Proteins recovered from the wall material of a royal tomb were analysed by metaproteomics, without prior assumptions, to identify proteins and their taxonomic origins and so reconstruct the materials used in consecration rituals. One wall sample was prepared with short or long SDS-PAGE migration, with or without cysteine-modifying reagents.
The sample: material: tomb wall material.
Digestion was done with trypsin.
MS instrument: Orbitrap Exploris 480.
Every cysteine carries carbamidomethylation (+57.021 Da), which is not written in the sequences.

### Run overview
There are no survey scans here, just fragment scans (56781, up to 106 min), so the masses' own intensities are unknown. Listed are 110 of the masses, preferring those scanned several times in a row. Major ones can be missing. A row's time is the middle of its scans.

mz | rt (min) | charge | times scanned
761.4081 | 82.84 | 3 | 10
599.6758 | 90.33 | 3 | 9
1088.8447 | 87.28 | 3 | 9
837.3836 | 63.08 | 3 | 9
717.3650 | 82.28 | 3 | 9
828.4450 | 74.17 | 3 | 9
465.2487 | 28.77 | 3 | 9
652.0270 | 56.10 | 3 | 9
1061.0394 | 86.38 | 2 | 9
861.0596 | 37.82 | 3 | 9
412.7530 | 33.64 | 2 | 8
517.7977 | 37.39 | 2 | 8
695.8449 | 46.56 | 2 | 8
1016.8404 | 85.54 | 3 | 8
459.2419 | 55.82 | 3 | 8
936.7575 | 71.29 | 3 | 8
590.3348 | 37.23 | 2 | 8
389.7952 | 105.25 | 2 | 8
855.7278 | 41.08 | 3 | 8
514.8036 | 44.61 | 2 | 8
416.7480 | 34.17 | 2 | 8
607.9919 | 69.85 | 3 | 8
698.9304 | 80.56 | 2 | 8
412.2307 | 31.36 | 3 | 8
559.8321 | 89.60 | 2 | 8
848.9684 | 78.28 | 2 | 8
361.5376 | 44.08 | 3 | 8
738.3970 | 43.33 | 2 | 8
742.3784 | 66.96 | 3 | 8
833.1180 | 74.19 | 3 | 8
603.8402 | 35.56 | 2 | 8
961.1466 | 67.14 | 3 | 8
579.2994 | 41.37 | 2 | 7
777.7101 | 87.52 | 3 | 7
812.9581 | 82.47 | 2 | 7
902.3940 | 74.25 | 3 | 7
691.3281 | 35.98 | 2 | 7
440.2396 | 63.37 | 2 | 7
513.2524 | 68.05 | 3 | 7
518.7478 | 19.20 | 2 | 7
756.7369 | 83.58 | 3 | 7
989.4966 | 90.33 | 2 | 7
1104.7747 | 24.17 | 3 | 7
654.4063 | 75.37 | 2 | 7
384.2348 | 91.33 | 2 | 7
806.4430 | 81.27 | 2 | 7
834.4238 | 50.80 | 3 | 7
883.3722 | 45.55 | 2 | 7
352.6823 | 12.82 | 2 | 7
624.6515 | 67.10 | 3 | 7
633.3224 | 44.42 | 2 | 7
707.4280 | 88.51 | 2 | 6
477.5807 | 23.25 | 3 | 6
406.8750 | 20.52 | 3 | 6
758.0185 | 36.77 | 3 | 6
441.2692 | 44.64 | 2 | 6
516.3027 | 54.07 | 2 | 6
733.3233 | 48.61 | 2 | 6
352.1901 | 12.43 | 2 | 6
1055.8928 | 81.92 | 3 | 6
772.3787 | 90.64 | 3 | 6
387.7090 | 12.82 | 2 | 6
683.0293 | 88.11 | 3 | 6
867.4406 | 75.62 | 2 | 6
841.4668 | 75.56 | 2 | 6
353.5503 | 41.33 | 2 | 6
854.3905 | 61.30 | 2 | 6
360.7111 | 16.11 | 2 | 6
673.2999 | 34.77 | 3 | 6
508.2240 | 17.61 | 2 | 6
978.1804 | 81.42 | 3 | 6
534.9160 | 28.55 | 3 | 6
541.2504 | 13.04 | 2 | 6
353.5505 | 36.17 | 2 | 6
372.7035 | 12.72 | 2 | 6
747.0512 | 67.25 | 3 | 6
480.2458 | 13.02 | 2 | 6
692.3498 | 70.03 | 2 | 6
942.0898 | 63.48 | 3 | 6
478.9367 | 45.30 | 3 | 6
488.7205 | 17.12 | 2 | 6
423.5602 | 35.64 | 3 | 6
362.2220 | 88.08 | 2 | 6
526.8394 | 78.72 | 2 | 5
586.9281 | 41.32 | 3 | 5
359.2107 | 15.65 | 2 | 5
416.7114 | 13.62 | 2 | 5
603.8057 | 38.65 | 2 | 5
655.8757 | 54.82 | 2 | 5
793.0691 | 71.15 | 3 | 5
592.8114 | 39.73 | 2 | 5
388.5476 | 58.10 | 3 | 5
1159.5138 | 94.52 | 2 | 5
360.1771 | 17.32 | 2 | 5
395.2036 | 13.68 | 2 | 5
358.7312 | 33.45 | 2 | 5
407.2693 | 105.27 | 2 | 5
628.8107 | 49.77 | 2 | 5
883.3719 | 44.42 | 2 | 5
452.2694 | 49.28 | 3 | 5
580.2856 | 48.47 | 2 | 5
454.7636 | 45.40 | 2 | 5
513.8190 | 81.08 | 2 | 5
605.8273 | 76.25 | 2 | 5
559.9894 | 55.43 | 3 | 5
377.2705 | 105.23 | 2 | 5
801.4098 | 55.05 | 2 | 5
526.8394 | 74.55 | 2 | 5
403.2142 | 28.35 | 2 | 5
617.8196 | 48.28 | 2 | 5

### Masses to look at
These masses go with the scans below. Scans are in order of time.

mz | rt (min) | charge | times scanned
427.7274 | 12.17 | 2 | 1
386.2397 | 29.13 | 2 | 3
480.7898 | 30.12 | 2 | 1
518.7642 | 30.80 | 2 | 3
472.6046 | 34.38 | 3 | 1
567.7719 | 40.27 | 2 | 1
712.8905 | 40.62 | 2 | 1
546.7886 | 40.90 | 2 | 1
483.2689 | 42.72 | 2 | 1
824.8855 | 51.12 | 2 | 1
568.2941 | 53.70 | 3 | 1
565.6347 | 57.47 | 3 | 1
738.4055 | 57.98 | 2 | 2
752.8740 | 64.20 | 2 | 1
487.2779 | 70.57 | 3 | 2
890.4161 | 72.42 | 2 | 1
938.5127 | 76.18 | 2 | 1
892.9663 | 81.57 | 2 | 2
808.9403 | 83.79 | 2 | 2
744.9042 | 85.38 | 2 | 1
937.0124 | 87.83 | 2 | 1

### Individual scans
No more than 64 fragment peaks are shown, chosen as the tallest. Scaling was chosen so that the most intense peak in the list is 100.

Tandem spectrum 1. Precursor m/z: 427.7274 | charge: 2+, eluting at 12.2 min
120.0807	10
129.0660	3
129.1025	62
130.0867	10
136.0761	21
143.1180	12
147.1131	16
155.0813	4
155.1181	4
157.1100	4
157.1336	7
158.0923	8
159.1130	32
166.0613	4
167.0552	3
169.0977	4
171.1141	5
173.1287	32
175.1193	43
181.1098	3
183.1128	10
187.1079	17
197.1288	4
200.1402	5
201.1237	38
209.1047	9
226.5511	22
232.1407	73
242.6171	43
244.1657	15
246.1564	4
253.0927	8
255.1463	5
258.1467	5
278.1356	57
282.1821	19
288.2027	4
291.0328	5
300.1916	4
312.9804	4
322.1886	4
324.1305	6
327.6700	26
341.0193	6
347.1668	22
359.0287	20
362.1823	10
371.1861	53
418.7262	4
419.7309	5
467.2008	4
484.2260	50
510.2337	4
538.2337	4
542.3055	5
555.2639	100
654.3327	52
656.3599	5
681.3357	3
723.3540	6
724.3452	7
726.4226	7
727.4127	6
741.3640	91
Interpreted peaks:
175.1193  y1 +R
232.1407  y2 +G
347.1668  y3 +D
484.2260  y4 +H
242.6171  y4^2
555.2639  y5 +A
278.1356  y5^2
654.3327  y6 +V
327.6700  y6^2
741.3640  y7 +S
371.1861  y7^2
201.1237  b2 +IS
300.1916  b3 +V
157.1100  y1-18
158.0923  y1-17
467.2008  y4-17
538.2337  y5-17
723.3540  y7-18
724.3452  y7-17
362.1823  y7-18^2
183.1128  b2-18
282.1821  b3-18
173.1287  a2
418.7262  precursor-18^2
143.1180  int VA-28
159.1130  int SV-28
169.0977  int SV-18
171.1141  int VA
181.1098  int AH-28
187.1079  int SV
209.1047  int AH
253.0927  int HD
258.1467  int SVA
324.1305  int AHD
Leading candidate: ISVAHDGR (prob. 0.99)

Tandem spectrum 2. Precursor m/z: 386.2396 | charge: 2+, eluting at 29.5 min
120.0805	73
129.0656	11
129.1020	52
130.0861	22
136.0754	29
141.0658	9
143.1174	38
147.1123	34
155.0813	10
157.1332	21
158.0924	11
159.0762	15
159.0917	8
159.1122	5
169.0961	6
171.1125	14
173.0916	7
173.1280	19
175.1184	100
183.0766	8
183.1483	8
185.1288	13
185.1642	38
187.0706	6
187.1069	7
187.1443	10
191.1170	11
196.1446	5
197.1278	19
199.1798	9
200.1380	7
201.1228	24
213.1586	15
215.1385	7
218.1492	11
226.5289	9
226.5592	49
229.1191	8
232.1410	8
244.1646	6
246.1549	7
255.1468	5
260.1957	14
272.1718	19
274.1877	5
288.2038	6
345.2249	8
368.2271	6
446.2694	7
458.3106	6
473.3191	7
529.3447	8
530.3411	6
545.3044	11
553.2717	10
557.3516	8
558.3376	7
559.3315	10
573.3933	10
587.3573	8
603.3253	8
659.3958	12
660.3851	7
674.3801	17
Interpreted peaks: nothing assigned
Leading candidate: none found

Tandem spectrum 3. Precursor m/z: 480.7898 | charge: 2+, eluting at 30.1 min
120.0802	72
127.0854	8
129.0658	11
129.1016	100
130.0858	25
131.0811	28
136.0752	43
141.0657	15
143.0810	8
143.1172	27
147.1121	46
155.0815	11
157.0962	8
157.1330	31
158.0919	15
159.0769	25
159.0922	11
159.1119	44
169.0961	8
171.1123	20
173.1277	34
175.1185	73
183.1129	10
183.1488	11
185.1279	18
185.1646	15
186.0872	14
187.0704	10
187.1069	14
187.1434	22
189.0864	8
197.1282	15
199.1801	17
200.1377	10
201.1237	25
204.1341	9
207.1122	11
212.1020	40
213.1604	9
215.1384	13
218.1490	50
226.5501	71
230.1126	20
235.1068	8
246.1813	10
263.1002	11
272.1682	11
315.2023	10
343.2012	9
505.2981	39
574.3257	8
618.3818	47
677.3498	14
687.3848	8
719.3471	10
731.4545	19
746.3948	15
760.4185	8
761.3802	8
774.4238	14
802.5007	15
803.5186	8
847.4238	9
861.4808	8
Interpreted peaks:
147.1121  y1 +K
246.1813  y2 +V
505.2981  y5 +GTT
618.3818  y6 +I
731.4545  y7 +L
802.5007  y8 +A
159.0769  b2 +AS
230.1126  b3 +A
343.2012  b4 +L
129.1016  y1-18
130.0858  y1-17
141.0657  b2-18
212.1020  b3-18
131.0811  a2
315.2023  a4
Leading candidate: ASALIGTTVK (prob. 0.99)

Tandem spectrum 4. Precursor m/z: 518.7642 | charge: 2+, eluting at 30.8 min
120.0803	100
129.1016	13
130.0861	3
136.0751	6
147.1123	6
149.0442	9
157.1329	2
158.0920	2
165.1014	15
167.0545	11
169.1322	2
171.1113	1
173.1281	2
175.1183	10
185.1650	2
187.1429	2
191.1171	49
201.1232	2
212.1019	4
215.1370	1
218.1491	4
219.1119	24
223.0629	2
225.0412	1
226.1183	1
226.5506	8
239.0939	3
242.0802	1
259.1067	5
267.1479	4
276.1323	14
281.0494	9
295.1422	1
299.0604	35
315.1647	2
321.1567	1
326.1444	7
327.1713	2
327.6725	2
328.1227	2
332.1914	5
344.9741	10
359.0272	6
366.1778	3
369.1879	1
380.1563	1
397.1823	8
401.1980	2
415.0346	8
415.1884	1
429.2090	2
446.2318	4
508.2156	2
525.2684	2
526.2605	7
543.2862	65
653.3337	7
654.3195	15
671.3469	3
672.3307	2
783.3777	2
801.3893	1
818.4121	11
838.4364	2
Interpreted peaks:
147.1123  y1 +K
218.1491  y2 +A
332.1914  y3 +N
446.2318  y4 +N
543.2862  y5 +P
671.3469  y6 +Q
818.4121  y7 +F
219.1119  b2 +AF
366.1778  b3 +F
129.1016  y1-18
130.0861  y1-17
201.1232  y2-17
315.1647  y3-17
429.2090  y4-17
526.2605  y5-17
654.3195  y6-17
801.3893  y7-17
401.1980  y7-17^2
191.1171  a2
212.1019  int PN
226.1183  int QP
267.1479  int FF-28
276.1323  int FQ
295.1422  int FF
326.1444  int PNN
397.1823  int PNNA
120.0803  immonium F
Leading candidate: AFFQPNNAK (prob. 0.99)

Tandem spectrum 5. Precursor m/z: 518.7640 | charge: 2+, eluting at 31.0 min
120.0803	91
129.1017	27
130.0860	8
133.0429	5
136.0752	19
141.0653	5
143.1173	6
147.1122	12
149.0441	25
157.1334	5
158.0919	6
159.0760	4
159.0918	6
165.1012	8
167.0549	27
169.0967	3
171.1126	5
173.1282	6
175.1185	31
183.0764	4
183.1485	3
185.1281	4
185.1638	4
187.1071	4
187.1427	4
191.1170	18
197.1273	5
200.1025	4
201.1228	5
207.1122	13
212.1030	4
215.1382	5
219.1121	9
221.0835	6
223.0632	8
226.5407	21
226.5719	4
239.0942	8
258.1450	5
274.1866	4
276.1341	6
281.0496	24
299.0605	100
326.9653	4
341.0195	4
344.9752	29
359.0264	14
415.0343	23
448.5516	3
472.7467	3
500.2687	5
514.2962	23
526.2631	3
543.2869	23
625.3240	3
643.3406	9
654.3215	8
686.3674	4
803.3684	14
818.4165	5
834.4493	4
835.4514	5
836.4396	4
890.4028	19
The same precursor as scan 4 and at about the same time. Shared peaks include scan 4's b2, y1, y5 and y7.
Interpreted peaks:
147.1122  y1 +K
543.2869  y5
818.4165  y7 +FQ
219.1121  b2 +AF
129.1017  y1-18
130.0860  y1-17
201.1228  y2-17
526.2631  y5-17
654.3215  y6-17
191.1170  a2
120.0803  immonium F
Leading candidate: AFFQPNNAK (prob. 0.90)

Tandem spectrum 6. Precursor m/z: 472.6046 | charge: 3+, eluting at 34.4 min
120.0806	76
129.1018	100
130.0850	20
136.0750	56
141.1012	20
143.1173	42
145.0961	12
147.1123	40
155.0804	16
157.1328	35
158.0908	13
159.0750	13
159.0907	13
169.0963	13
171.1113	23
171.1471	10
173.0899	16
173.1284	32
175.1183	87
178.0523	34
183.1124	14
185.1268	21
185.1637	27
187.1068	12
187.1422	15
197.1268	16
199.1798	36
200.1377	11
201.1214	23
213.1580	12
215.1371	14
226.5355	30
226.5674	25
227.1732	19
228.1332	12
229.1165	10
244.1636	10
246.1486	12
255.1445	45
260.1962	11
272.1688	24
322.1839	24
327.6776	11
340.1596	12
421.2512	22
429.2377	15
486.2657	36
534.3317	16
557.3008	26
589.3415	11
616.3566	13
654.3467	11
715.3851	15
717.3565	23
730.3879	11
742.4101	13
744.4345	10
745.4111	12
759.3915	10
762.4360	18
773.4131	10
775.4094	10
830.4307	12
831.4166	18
Interpreted peaks:
147.1123  y1 +K
429.2377  y4 +PGQ
486.2657  y5 +G
557.3008  y6 +A
654.3467  y7 +P
327.6776  y7^2
185.1268  b2 +IA
322.1839  b3 +H
421.2512  b4 +V
534.3317  b5 +I
762.4360  b7 +LD
129.1018  y1-18
130.0850  y1-17
744.4345  b7-18
157.1328  a2
340.1596  int GPGQ
Leading candidate: IAHVILDPAGPGQK (prob. 0.99)

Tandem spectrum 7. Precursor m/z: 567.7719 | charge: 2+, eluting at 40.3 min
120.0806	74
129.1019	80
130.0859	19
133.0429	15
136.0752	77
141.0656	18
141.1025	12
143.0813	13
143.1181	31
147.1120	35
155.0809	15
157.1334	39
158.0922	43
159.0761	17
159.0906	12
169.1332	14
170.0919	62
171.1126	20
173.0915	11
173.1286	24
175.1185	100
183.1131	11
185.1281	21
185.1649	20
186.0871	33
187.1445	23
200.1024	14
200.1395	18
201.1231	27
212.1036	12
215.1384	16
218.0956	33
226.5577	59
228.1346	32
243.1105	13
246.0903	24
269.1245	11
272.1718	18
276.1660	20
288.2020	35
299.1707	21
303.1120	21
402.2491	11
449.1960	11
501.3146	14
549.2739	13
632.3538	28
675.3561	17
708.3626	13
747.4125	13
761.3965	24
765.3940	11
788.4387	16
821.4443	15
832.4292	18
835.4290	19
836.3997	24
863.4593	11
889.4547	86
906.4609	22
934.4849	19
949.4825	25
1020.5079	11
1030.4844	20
Interpreted peaks:
175.1185  y1 +R
402.2491  y3 +IN
501.3146  y4 +V
632.3538  y5 +M
761.3965  y6 +E
832.4292  y7 +A
889.4547  y8 +G
246.0903  b2 +NM
303.1120  b3 +G
158.0922  y1-17
218.0956  a2
Leading candidate: NMGAEMVINR (prob. 0.99)

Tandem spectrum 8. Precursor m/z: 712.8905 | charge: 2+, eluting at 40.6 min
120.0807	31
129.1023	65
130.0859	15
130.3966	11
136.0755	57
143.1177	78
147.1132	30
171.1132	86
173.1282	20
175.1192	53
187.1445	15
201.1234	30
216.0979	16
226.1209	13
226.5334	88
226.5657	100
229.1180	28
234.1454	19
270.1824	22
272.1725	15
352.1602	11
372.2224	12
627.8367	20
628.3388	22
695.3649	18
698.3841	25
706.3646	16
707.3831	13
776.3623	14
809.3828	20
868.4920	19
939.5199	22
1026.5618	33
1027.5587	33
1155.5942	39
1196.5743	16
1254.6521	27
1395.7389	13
Interpreted peaks:
147.1132  y1 +K
234.1454  y2 +S
698.3841  y6
868.4920  y8 +GI
939.5199  y9 +A
1026.5618  y10 +S
1155.5942  y11 +E
627.8367  y12^2 +V
171.1132  b2 +AV
270.1824  b3 +V
129.1023  y1-18
130.0859  y1-17
143.1177  a2
216.0979  int SAG
352.1602  int HDV
628.3388  y12^2 M+1
1027.5587  y10 M+1
Leading candidate: AVVESAGIHDVLSK (prob. 0.99)

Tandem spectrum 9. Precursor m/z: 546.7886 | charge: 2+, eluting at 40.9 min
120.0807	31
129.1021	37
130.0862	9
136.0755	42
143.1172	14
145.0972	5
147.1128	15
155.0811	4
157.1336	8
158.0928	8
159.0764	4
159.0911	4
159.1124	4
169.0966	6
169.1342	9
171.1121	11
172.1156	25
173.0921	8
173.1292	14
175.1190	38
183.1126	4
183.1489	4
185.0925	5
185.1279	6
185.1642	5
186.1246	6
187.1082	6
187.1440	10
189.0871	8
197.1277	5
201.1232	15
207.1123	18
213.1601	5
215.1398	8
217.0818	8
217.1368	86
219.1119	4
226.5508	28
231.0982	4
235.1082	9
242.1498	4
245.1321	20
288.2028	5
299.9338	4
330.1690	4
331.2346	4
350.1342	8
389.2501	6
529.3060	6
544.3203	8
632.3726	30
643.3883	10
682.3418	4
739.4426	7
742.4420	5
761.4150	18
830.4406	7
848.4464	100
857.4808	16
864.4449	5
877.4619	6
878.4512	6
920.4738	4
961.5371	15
Interpreted peaks:
175.1190  y1 +R
288.2028  y2 +L
389.2501  y3 +T
632.3726  y6 +SGV
761.4150  y7 +E
848.4464  y8 +S
961.5371  y9 +L
245.1321  b2 +ML
158.0928  y1-17
830.4406  y8-18
217.1368  a2
Leading candidate: MLSESGVTLR (prob. 0.99)

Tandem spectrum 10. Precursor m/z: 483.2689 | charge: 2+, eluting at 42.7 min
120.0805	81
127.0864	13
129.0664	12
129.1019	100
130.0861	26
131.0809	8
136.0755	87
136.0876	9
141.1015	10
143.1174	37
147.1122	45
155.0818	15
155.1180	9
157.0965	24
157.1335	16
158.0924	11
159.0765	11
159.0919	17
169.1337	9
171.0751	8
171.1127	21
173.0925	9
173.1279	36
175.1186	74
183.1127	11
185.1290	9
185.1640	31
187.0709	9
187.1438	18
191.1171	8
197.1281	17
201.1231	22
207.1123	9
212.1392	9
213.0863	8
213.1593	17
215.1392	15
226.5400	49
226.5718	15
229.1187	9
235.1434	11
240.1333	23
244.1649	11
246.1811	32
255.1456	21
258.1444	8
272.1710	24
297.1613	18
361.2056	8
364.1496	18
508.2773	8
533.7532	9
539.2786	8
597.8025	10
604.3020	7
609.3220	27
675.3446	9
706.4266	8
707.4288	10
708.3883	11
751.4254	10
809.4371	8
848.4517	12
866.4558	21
Interpreted peaks:
147.1122  y1 +K
246.1811  y2 +V
361.2056  y3 +D
508.2773  y4 +F
609.3220  y5 +T
708.3883  y6 +V
809.4371  y7 +T
866.4558  y8 +G
157.0965  b2 +VG
258.1444  b3 +T
130.0861  y1-17
848.4517  y8-18
240.1333  b3-18
129.1019  a2
364.1496  int TFD
120.0805  immonium F
Leading candidate: VGTVTFDVK (prob. 0.99)

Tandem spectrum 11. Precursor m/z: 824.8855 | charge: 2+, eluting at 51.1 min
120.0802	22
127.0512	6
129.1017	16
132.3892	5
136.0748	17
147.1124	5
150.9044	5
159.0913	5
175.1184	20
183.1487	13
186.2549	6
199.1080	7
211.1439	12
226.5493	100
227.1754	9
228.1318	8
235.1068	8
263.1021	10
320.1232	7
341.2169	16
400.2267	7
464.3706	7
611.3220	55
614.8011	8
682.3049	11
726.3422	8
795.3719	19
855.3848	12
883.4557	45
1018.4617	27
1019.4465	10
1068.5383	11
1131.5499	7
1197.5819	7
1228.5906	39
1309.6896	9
Interpreted peaks:
175.1184  y1 +R
400.2267  y3 +PQ
611.3220  y5 +PN
726.3422  y6 +D
855.3848  y7 +E
1018.4617  y8 +Y
1131.5499  y9 +L
1228.5906  y10 +P
614.8011  y10^2
263.1021  b2 +FD
320.1232  b3 +G
235.1068  a2
183.1487  int PL-28
199.1080  int TP
211.1439  int PL
120.0802  immonium F
136.0748  immonium Y
Leading candidate: FDGTPLYEDPNPQR (prob. 0.99)

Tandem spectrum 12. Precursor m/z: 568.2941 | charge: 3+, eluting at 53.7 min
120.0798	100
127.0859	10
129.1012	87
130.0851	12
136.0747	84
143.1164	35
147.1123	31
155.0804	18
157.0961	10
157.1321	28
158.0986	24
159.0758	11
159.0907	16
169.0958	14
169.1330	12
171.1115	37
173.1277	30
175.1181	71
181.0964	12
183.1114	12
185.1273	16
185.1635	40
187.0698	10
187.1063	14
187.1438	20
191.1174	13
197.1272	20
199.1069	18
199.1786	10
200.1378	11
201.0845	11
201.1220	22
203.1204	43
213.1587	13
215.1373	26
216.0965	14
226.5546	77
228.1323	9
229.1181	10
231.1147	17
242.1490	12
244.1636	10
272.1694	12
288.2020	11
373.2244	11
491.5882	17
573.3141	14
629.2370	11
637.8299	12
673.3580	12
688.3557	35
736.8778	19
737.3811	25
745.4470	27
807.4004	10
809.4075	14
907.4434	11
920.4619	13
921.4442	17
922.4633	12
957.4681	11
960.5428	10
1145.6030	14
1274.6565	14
Interpreted peaks:
175.1181  y1 +R
288.2020  y2 +L
745.4470  y6
1145.6030  y10
573.3141  y10^2
1274.6565  y11 +E
637.8299  y11^2
688.3557  y12^2 +T
736.8778  y13^2 +P
491.5882  y13^3
231.1147  b2 +MV
203.1204  a2
737.3811  y13^2 M+1
Leading candidate: MVPTEDADVSKELLR (prob. 0.99)

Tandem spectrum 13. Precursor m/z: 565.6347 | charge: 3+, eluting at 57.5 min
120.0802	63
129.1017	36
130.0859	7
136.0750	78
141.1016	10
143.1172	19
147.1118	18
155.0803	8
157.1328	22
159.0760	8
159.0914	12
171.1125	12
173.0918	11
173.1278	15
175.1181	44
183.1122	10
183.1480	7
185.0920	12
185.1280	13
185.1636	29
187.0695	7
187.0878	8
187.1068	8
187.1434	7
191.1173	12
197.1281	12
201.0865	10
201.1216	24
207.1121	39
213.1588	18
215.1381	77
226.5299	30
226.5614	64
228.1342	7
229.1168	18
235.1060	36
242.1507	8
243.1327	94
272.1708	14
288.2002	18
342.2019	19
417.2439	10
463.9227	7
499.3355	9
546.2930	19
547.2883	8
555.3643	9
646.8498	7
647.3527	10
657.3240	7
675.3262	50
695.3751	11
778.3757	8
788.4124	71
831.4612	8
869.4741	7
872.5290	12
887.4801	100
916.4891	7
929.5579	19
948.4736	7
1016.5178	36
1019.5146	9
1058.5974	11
Interpreted peaks:
175.1181  y1 +R
272.1708  y2 +P
499.3355  y4 +VK
872.5290  y7 +PYI
929.5579  y8 +G
1058.5974  y9 +E
646.8498  y11^2 +SF
695.3751  y12^2 +P
463.9227  y12^3
235.1060  b2 +YA
207.1121  a2
120.0802  immonium F
136.0750  immonium Y
647.3527  y11^2 M+1
Leading candidate: YAAPSFEGPYIVKPR (prob. 0.99)

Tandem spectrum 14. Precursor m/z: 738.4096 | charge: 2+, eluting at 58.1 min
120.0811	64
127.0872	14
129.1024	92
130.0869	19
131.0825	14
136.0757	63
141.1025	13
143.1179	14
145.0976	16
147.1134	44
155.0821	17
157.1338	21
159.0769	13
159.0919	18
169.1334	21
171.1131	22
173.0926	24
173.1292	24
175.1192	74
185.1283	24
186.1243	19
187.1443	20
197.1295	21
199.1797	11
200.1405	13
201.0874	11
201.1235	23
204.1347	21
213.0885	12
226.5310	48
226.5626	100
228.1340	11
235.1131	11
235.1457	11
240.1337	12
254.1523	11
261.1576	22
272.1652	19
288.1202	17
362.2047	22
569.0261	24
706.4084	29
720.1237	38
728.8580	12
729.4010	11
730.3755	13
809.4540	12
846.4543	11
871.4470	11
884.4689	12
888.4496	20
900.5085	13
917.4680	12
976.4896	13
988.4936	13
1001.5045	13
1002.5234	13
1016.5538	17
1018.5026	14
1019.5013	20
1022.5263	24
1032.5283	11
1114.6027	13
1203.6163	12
Interpreted peaks:
147.1134  y1 +K
204.1347  y2 +G
261.1576  y3 +G
362.2047  y4 +T
1016.5538  y10
200.1405  b2 +KA
888.4496  b8
1114.6027  b10 +IL
129.1024  y1-18
130.0869  y1-17
186.1243  y2-18
706.4084  precursor-64^2
729.4010  precursor-18^2
Leading candidate: KAM[Oxidation]LEDIAILTGGK (prob. 0.60); alternatively KAM[Oxidation]LEDLAILTGGK (prob. 0.30)

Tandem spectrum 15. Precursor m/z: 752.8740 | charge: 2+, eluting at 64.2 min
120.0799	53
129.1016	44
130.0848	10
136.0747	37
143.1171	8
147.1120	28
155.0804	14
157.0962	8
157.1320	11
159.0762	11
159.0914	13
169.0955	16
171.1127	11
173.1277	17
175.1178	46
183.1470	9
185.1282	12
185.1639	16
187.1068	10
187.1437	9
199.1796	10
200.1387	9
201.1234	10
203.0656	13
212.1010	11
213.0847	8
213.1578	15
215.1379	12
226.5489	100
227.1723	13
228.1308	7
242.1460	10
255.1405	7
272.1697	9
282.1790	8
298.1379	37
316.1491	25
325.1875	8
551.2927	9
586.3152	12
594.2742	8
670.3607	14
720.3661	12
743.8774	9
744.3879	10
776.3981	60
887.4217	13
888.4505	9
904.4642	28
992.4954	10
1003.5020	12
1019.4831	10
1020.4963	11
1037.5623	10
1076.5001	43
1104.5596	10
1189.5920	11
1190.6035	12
Interpreted peaks:
175.1178  y1 +R
551.2927  y5
776.3981  y8 +PGA
904.4642  y9 +Q
1019.4831  y10 +D
1076.5001  y11 +G
1189.5920  y12 +L
203.0656  b2 +DS
316.1491  b3 +L
887.4217  y9-17
298.1379  b3-18
743.8774  precursor-18^2
120.0799  immonium F
1190.6035  y12 M+1
Leading candidate: DSLLGDQPGAFASAR (prob. 0.99)

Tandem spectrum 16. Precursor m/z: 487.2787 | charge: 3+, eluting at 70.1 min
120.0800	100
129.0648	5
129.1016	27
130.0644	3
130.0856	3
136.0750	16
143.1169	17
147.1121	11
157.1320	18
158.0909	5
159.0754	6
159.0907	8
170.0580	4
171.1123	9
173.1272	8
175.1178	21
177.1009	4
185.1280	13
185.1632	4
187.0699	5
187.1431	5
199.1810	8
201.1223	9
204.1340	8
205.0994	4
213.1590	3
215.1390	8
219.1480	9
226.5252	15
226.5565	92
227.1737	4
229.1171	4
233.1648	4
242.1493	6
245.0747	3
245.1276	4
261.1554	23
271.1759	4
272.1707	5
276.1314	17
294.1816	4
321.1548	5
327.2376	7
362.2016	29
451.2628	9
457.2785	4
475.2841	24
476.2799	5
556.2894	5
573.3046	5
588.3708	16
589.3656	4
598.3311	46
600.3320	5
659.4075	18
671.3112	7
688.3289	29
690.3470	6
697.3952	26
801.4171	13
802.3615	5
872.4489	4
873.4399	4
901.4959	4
Interpreted peaks:
147.1121  y1 +K
204.1340  y2 +G
261.1554  y3 +G
362.2016  y4 +T
475.2841  y5 +L
588.3708  y6 +I
659.4075  y7 +A
573.3046  b5
688.3289  b6 +D
801.4171  b7 +I
872.4489  b8 +A
600.3320  b11^2 +ILT
129.1016  y1-18
130.0856  y1-17
457.2785  y5-18
671.3112  b6-17
Leading candidate: KAMLEDIAILTGGK (prob. 0.65); alternatively KAMLEDLAILTGGK (prob. 0.30)

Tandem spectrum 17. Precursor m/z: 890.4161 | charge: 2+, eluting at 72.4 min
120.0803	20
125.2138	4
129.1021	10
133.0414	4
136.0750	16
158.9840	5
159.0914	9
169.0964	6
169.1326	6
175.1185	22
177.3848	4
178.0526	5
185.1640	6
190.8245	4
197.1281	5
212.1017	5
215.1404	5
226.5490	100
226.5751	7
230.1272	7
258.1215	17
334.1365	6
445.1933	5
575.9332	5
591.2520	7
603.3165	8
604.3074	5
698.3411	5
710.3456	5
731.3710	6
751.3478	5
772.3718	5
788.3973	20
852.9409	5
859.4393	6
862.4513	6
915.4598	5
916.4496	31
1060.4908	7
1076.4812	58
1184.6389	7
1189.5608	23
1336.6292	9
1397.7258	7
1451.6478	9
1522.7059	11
Interpreted peaks:
175.1185  y1 +R
603.3165  y7
731.3710  y8 +Q
788.3973  y9 +G
859.4393  y10 +A
916.4496  y11 +G
1076.4812  y12 +C
1189.5608  y13 +I
1336.6292  y14 +F
1451.6478  y15 +D
1522.7059  y16 +A
258.1215  b2 +AW
591.2520  b5 +ADF
230.1272  a2
334.1365  int ADF
120.0803  immonium F
133.0414  immonium C(cam)
159.0914  immonium W
Leading candidate: AWADFICGAGQATGGAAR (prob. 0.99)

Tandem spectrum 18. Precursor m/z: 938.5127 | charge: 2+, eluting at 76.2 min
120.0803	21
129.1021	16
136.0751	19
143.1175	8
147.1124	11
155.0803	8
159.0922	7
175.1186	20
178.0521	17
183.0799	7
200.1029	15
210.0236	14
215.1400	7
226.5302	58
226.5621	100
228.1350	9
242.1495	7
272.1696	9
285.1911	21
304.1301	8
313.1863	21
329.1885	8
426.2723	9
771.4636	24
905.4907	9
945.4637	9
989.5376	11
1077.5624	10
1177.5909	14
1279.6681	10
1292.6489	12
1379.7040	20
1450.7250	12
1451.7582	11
Interpreted peaks:
147.1124  y1 +K
771.4636  y7
989.5376  y9 +SM
1177.5909  y11 +TS
1379.7040  y13 +TT
1450.7250  y14 +A
200.1029  b3 +AGA
313.1863  b4 +I
426.2723  b5 +L
129.1021  y1-18
285.1911  a4
242.1495  int GAI
Leading candidate: AGAILATTTSSMPITELAK (prob. 0.90)

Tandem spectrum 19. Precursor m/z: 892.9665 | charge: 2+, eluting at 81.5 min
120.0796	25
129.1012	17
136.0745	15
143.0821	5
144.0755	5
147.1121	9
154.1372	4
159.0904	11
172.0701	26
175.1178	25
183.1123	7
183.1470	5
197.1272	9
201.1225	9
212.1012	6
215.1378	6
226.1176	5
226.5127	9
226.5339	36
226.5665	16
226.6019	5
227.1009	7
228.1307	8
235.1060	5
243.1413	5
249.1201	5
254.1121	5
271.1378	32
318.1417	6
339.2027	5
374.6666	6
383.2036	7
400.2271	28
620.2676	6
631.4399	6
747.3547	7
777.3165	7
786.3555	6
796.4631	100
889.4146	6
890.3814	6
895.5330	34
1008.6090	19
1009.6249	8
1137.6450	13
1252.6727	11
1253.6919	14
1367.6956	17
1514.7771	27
Interpreted peaks:
175.1178  y1 +R
400.2271  y3 +PQ
796.4631  y7
895.5330  y8 +V
1008.6090  y9 +I
1137.6450  y10 +E
1252.6727  y11 +D
1367.6956  y12 +D
1514.7771  y13 +F
172.0701  b2 +NG
271.1378  b3 +V
890.3814  b8
383.2036  y3-17
254.1121  b3-17
144.0755  a2
243.1413  a3
183.1123  int SI-18
197.1272  int VP
201.1225  int SI
226.1176  int PQ
339.2027  int IPQ
120.0796  immonium F
Leading candidate: NGVFDDEIVPVSIPQR (prob. 0.99)

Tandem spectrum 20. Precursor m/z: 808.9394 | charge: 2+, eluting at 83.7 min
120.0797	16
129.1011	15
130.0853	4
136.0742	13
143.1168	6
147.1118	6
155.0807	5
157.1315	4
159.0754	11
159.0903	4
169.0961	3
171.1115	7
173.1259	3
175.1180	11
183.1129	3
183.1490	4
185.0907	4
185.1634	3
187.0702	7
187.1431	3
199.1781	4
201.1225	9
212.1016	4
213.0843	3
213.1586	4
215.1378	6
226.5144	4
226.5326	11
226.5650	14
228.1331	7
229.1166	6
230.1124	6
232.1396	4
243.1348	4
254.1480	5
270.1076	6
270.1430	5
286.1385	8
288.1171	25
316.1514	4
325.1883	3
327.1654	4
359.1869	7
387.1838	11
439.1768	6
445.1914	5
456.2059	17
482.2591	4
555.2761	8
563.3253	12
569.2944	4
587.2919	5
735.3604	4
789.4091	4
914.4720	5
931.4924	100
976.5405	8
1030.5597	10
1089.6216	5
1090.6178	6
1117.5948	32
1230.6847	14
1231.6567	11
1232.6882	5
Interpreted peaks:
175.1180  y1 +R
232.1396  y2 +G
563.3253  y5 +AFL
931.4924  y9
1030.5597  y10 +V
1117.5948  y11 +S
1230.6847  y12 +L
159.0754  b2 +TG
288.1171  b3 +E
387.1838  b4 +V
587.2919  b6 +LS
914.4720  y9-17
270.1076  b3-18
482.2591  b5-18
569.2944  b6-18
143.1168  int LG-28
171.1115  int LG
173.1259  int LS-28
183.1129  int LS-18
185.1634  int VL-28
187.0702  int GE
201.1225  int LS
213.1586  int VL
229.1166  int EV
254.1480  int PVG
286.1385  int GEV
120.0797  immonium F
Leading candidate: TGEVLSVPVGDAFLGR (prob. 0.99)

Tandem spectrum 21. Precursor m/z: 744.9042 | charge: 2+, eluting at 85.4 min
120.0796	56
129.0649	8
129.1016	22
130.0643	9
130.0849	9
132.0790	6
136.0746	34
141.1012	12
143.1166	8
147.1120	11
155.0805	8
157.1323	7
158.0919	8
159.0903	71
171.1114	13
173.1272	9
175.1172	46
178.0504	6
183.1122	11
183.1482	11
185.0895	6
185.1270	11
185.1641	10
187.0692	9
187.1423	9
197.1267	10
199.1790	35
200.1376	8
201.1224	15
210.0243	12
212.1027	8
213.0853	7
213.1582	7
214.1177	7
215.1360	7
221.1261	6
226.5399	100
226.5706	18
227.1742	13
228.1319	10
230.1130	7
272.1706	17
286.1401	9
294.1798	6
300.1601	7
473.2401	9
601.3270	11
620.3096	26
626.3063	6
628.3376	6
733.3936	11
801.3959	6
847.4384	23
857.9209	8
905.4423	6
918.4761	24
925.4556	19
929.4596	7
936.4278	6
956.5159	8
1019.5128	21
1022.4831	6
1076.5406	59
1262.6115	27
Interpreted peaks:
175.1172  y1 +R
272.1706  y2 +P
473.2401  y4 +SN
620.3096  y5 +F
733.3936  y6 +L
847.4384  y7 +N
918.4761  y8 +A
1019.5128  y9 +T
1076.5406  y10 +G
1262.6115  y11 +W
227.1742  b2 +LL
158.0919  y1-17
199.1790  a2
200.1376  int NL-28
212.1027  int NP
228.1319  int NL
230.1130  int GTA
120.0796  immonium F
159.0903  immonium W
Leading candidate: LLWGTANLFSNPR (prob. 0.99)

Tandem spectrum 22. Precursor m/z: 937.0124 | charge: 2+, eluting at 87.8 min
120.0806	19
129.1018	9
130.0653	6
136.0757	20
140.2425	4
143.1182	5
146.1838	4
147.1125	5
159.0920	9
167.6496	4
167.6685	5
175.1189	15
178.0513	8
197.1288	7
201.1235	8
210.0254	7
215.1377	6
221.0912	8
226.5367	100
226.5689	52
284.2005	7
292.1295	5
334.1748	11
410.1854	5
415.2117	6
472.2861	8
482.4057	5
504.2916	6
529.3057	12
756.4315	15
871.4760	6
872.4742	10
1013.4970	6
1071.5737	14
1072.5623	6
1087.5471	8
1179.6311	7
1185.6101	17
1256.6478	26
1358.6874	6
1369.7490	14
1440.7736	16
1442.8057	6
Interpreted peaks:
175.1189  y1 +R
472.2861  y4 +PVT
529.3057  y5 +G
756.4315  y7 +QV
1071.5737  y10 +SLD
1185.6101  y11 +N
1256.6478  y12 +A
1369.7490  y13 +L
1440.7736  y14 +A
221.0912  b2 +YG
334.1748  b3 +L
136.0757  immonium Y
Leading candidate: YGLVALANSLDQVGPVTR (prob. 0.99)

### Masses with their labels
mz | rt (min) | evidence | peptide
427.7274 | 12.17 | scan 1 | ISVAHDGR
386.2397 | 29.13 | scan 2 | no label
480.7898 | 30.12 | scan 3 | ASALIGTTVK
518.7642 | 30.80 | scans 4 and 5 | AFFQPNNAK
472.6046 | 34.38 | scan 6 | IAHVILDPAGPGQK
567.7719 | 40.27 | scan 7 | NMGAEMVINR
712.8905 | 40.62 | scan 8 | AVVESAGIHDVLSK
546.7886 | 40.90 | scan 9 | MLSESGVTLR
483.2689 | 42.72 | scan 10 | VGTVTFDVK
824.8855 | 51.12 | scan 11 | FDGTPLYEDPNPQR
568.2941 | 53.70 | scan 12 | MVPTEDADVSKELLR
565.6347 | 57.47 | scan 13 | YAAPSFEGPYIVKPR
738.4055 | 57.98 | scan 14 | KAM[Oxidation]LEDIAILTGGK (I or L uncertain)
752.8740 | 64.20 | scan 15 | DSLLGDQPGAFASAR
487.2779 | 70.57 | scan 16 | KAMLEDIAILTGGK (I or L uncertain)
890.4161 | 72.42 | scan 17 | AWADFICGAGQATGGAAR
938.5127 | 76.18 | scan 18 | AGAILATTTSSMPITELAK
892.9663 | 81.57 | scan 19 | NGVFDDEIVPVSIPQR
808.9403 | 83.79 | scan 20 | TGEVLSVPVGDAFLGR
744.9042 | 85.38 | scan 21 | LLWGTANLFSNPR
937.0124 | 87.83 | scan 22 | YGLVALANSLDQVGPVTR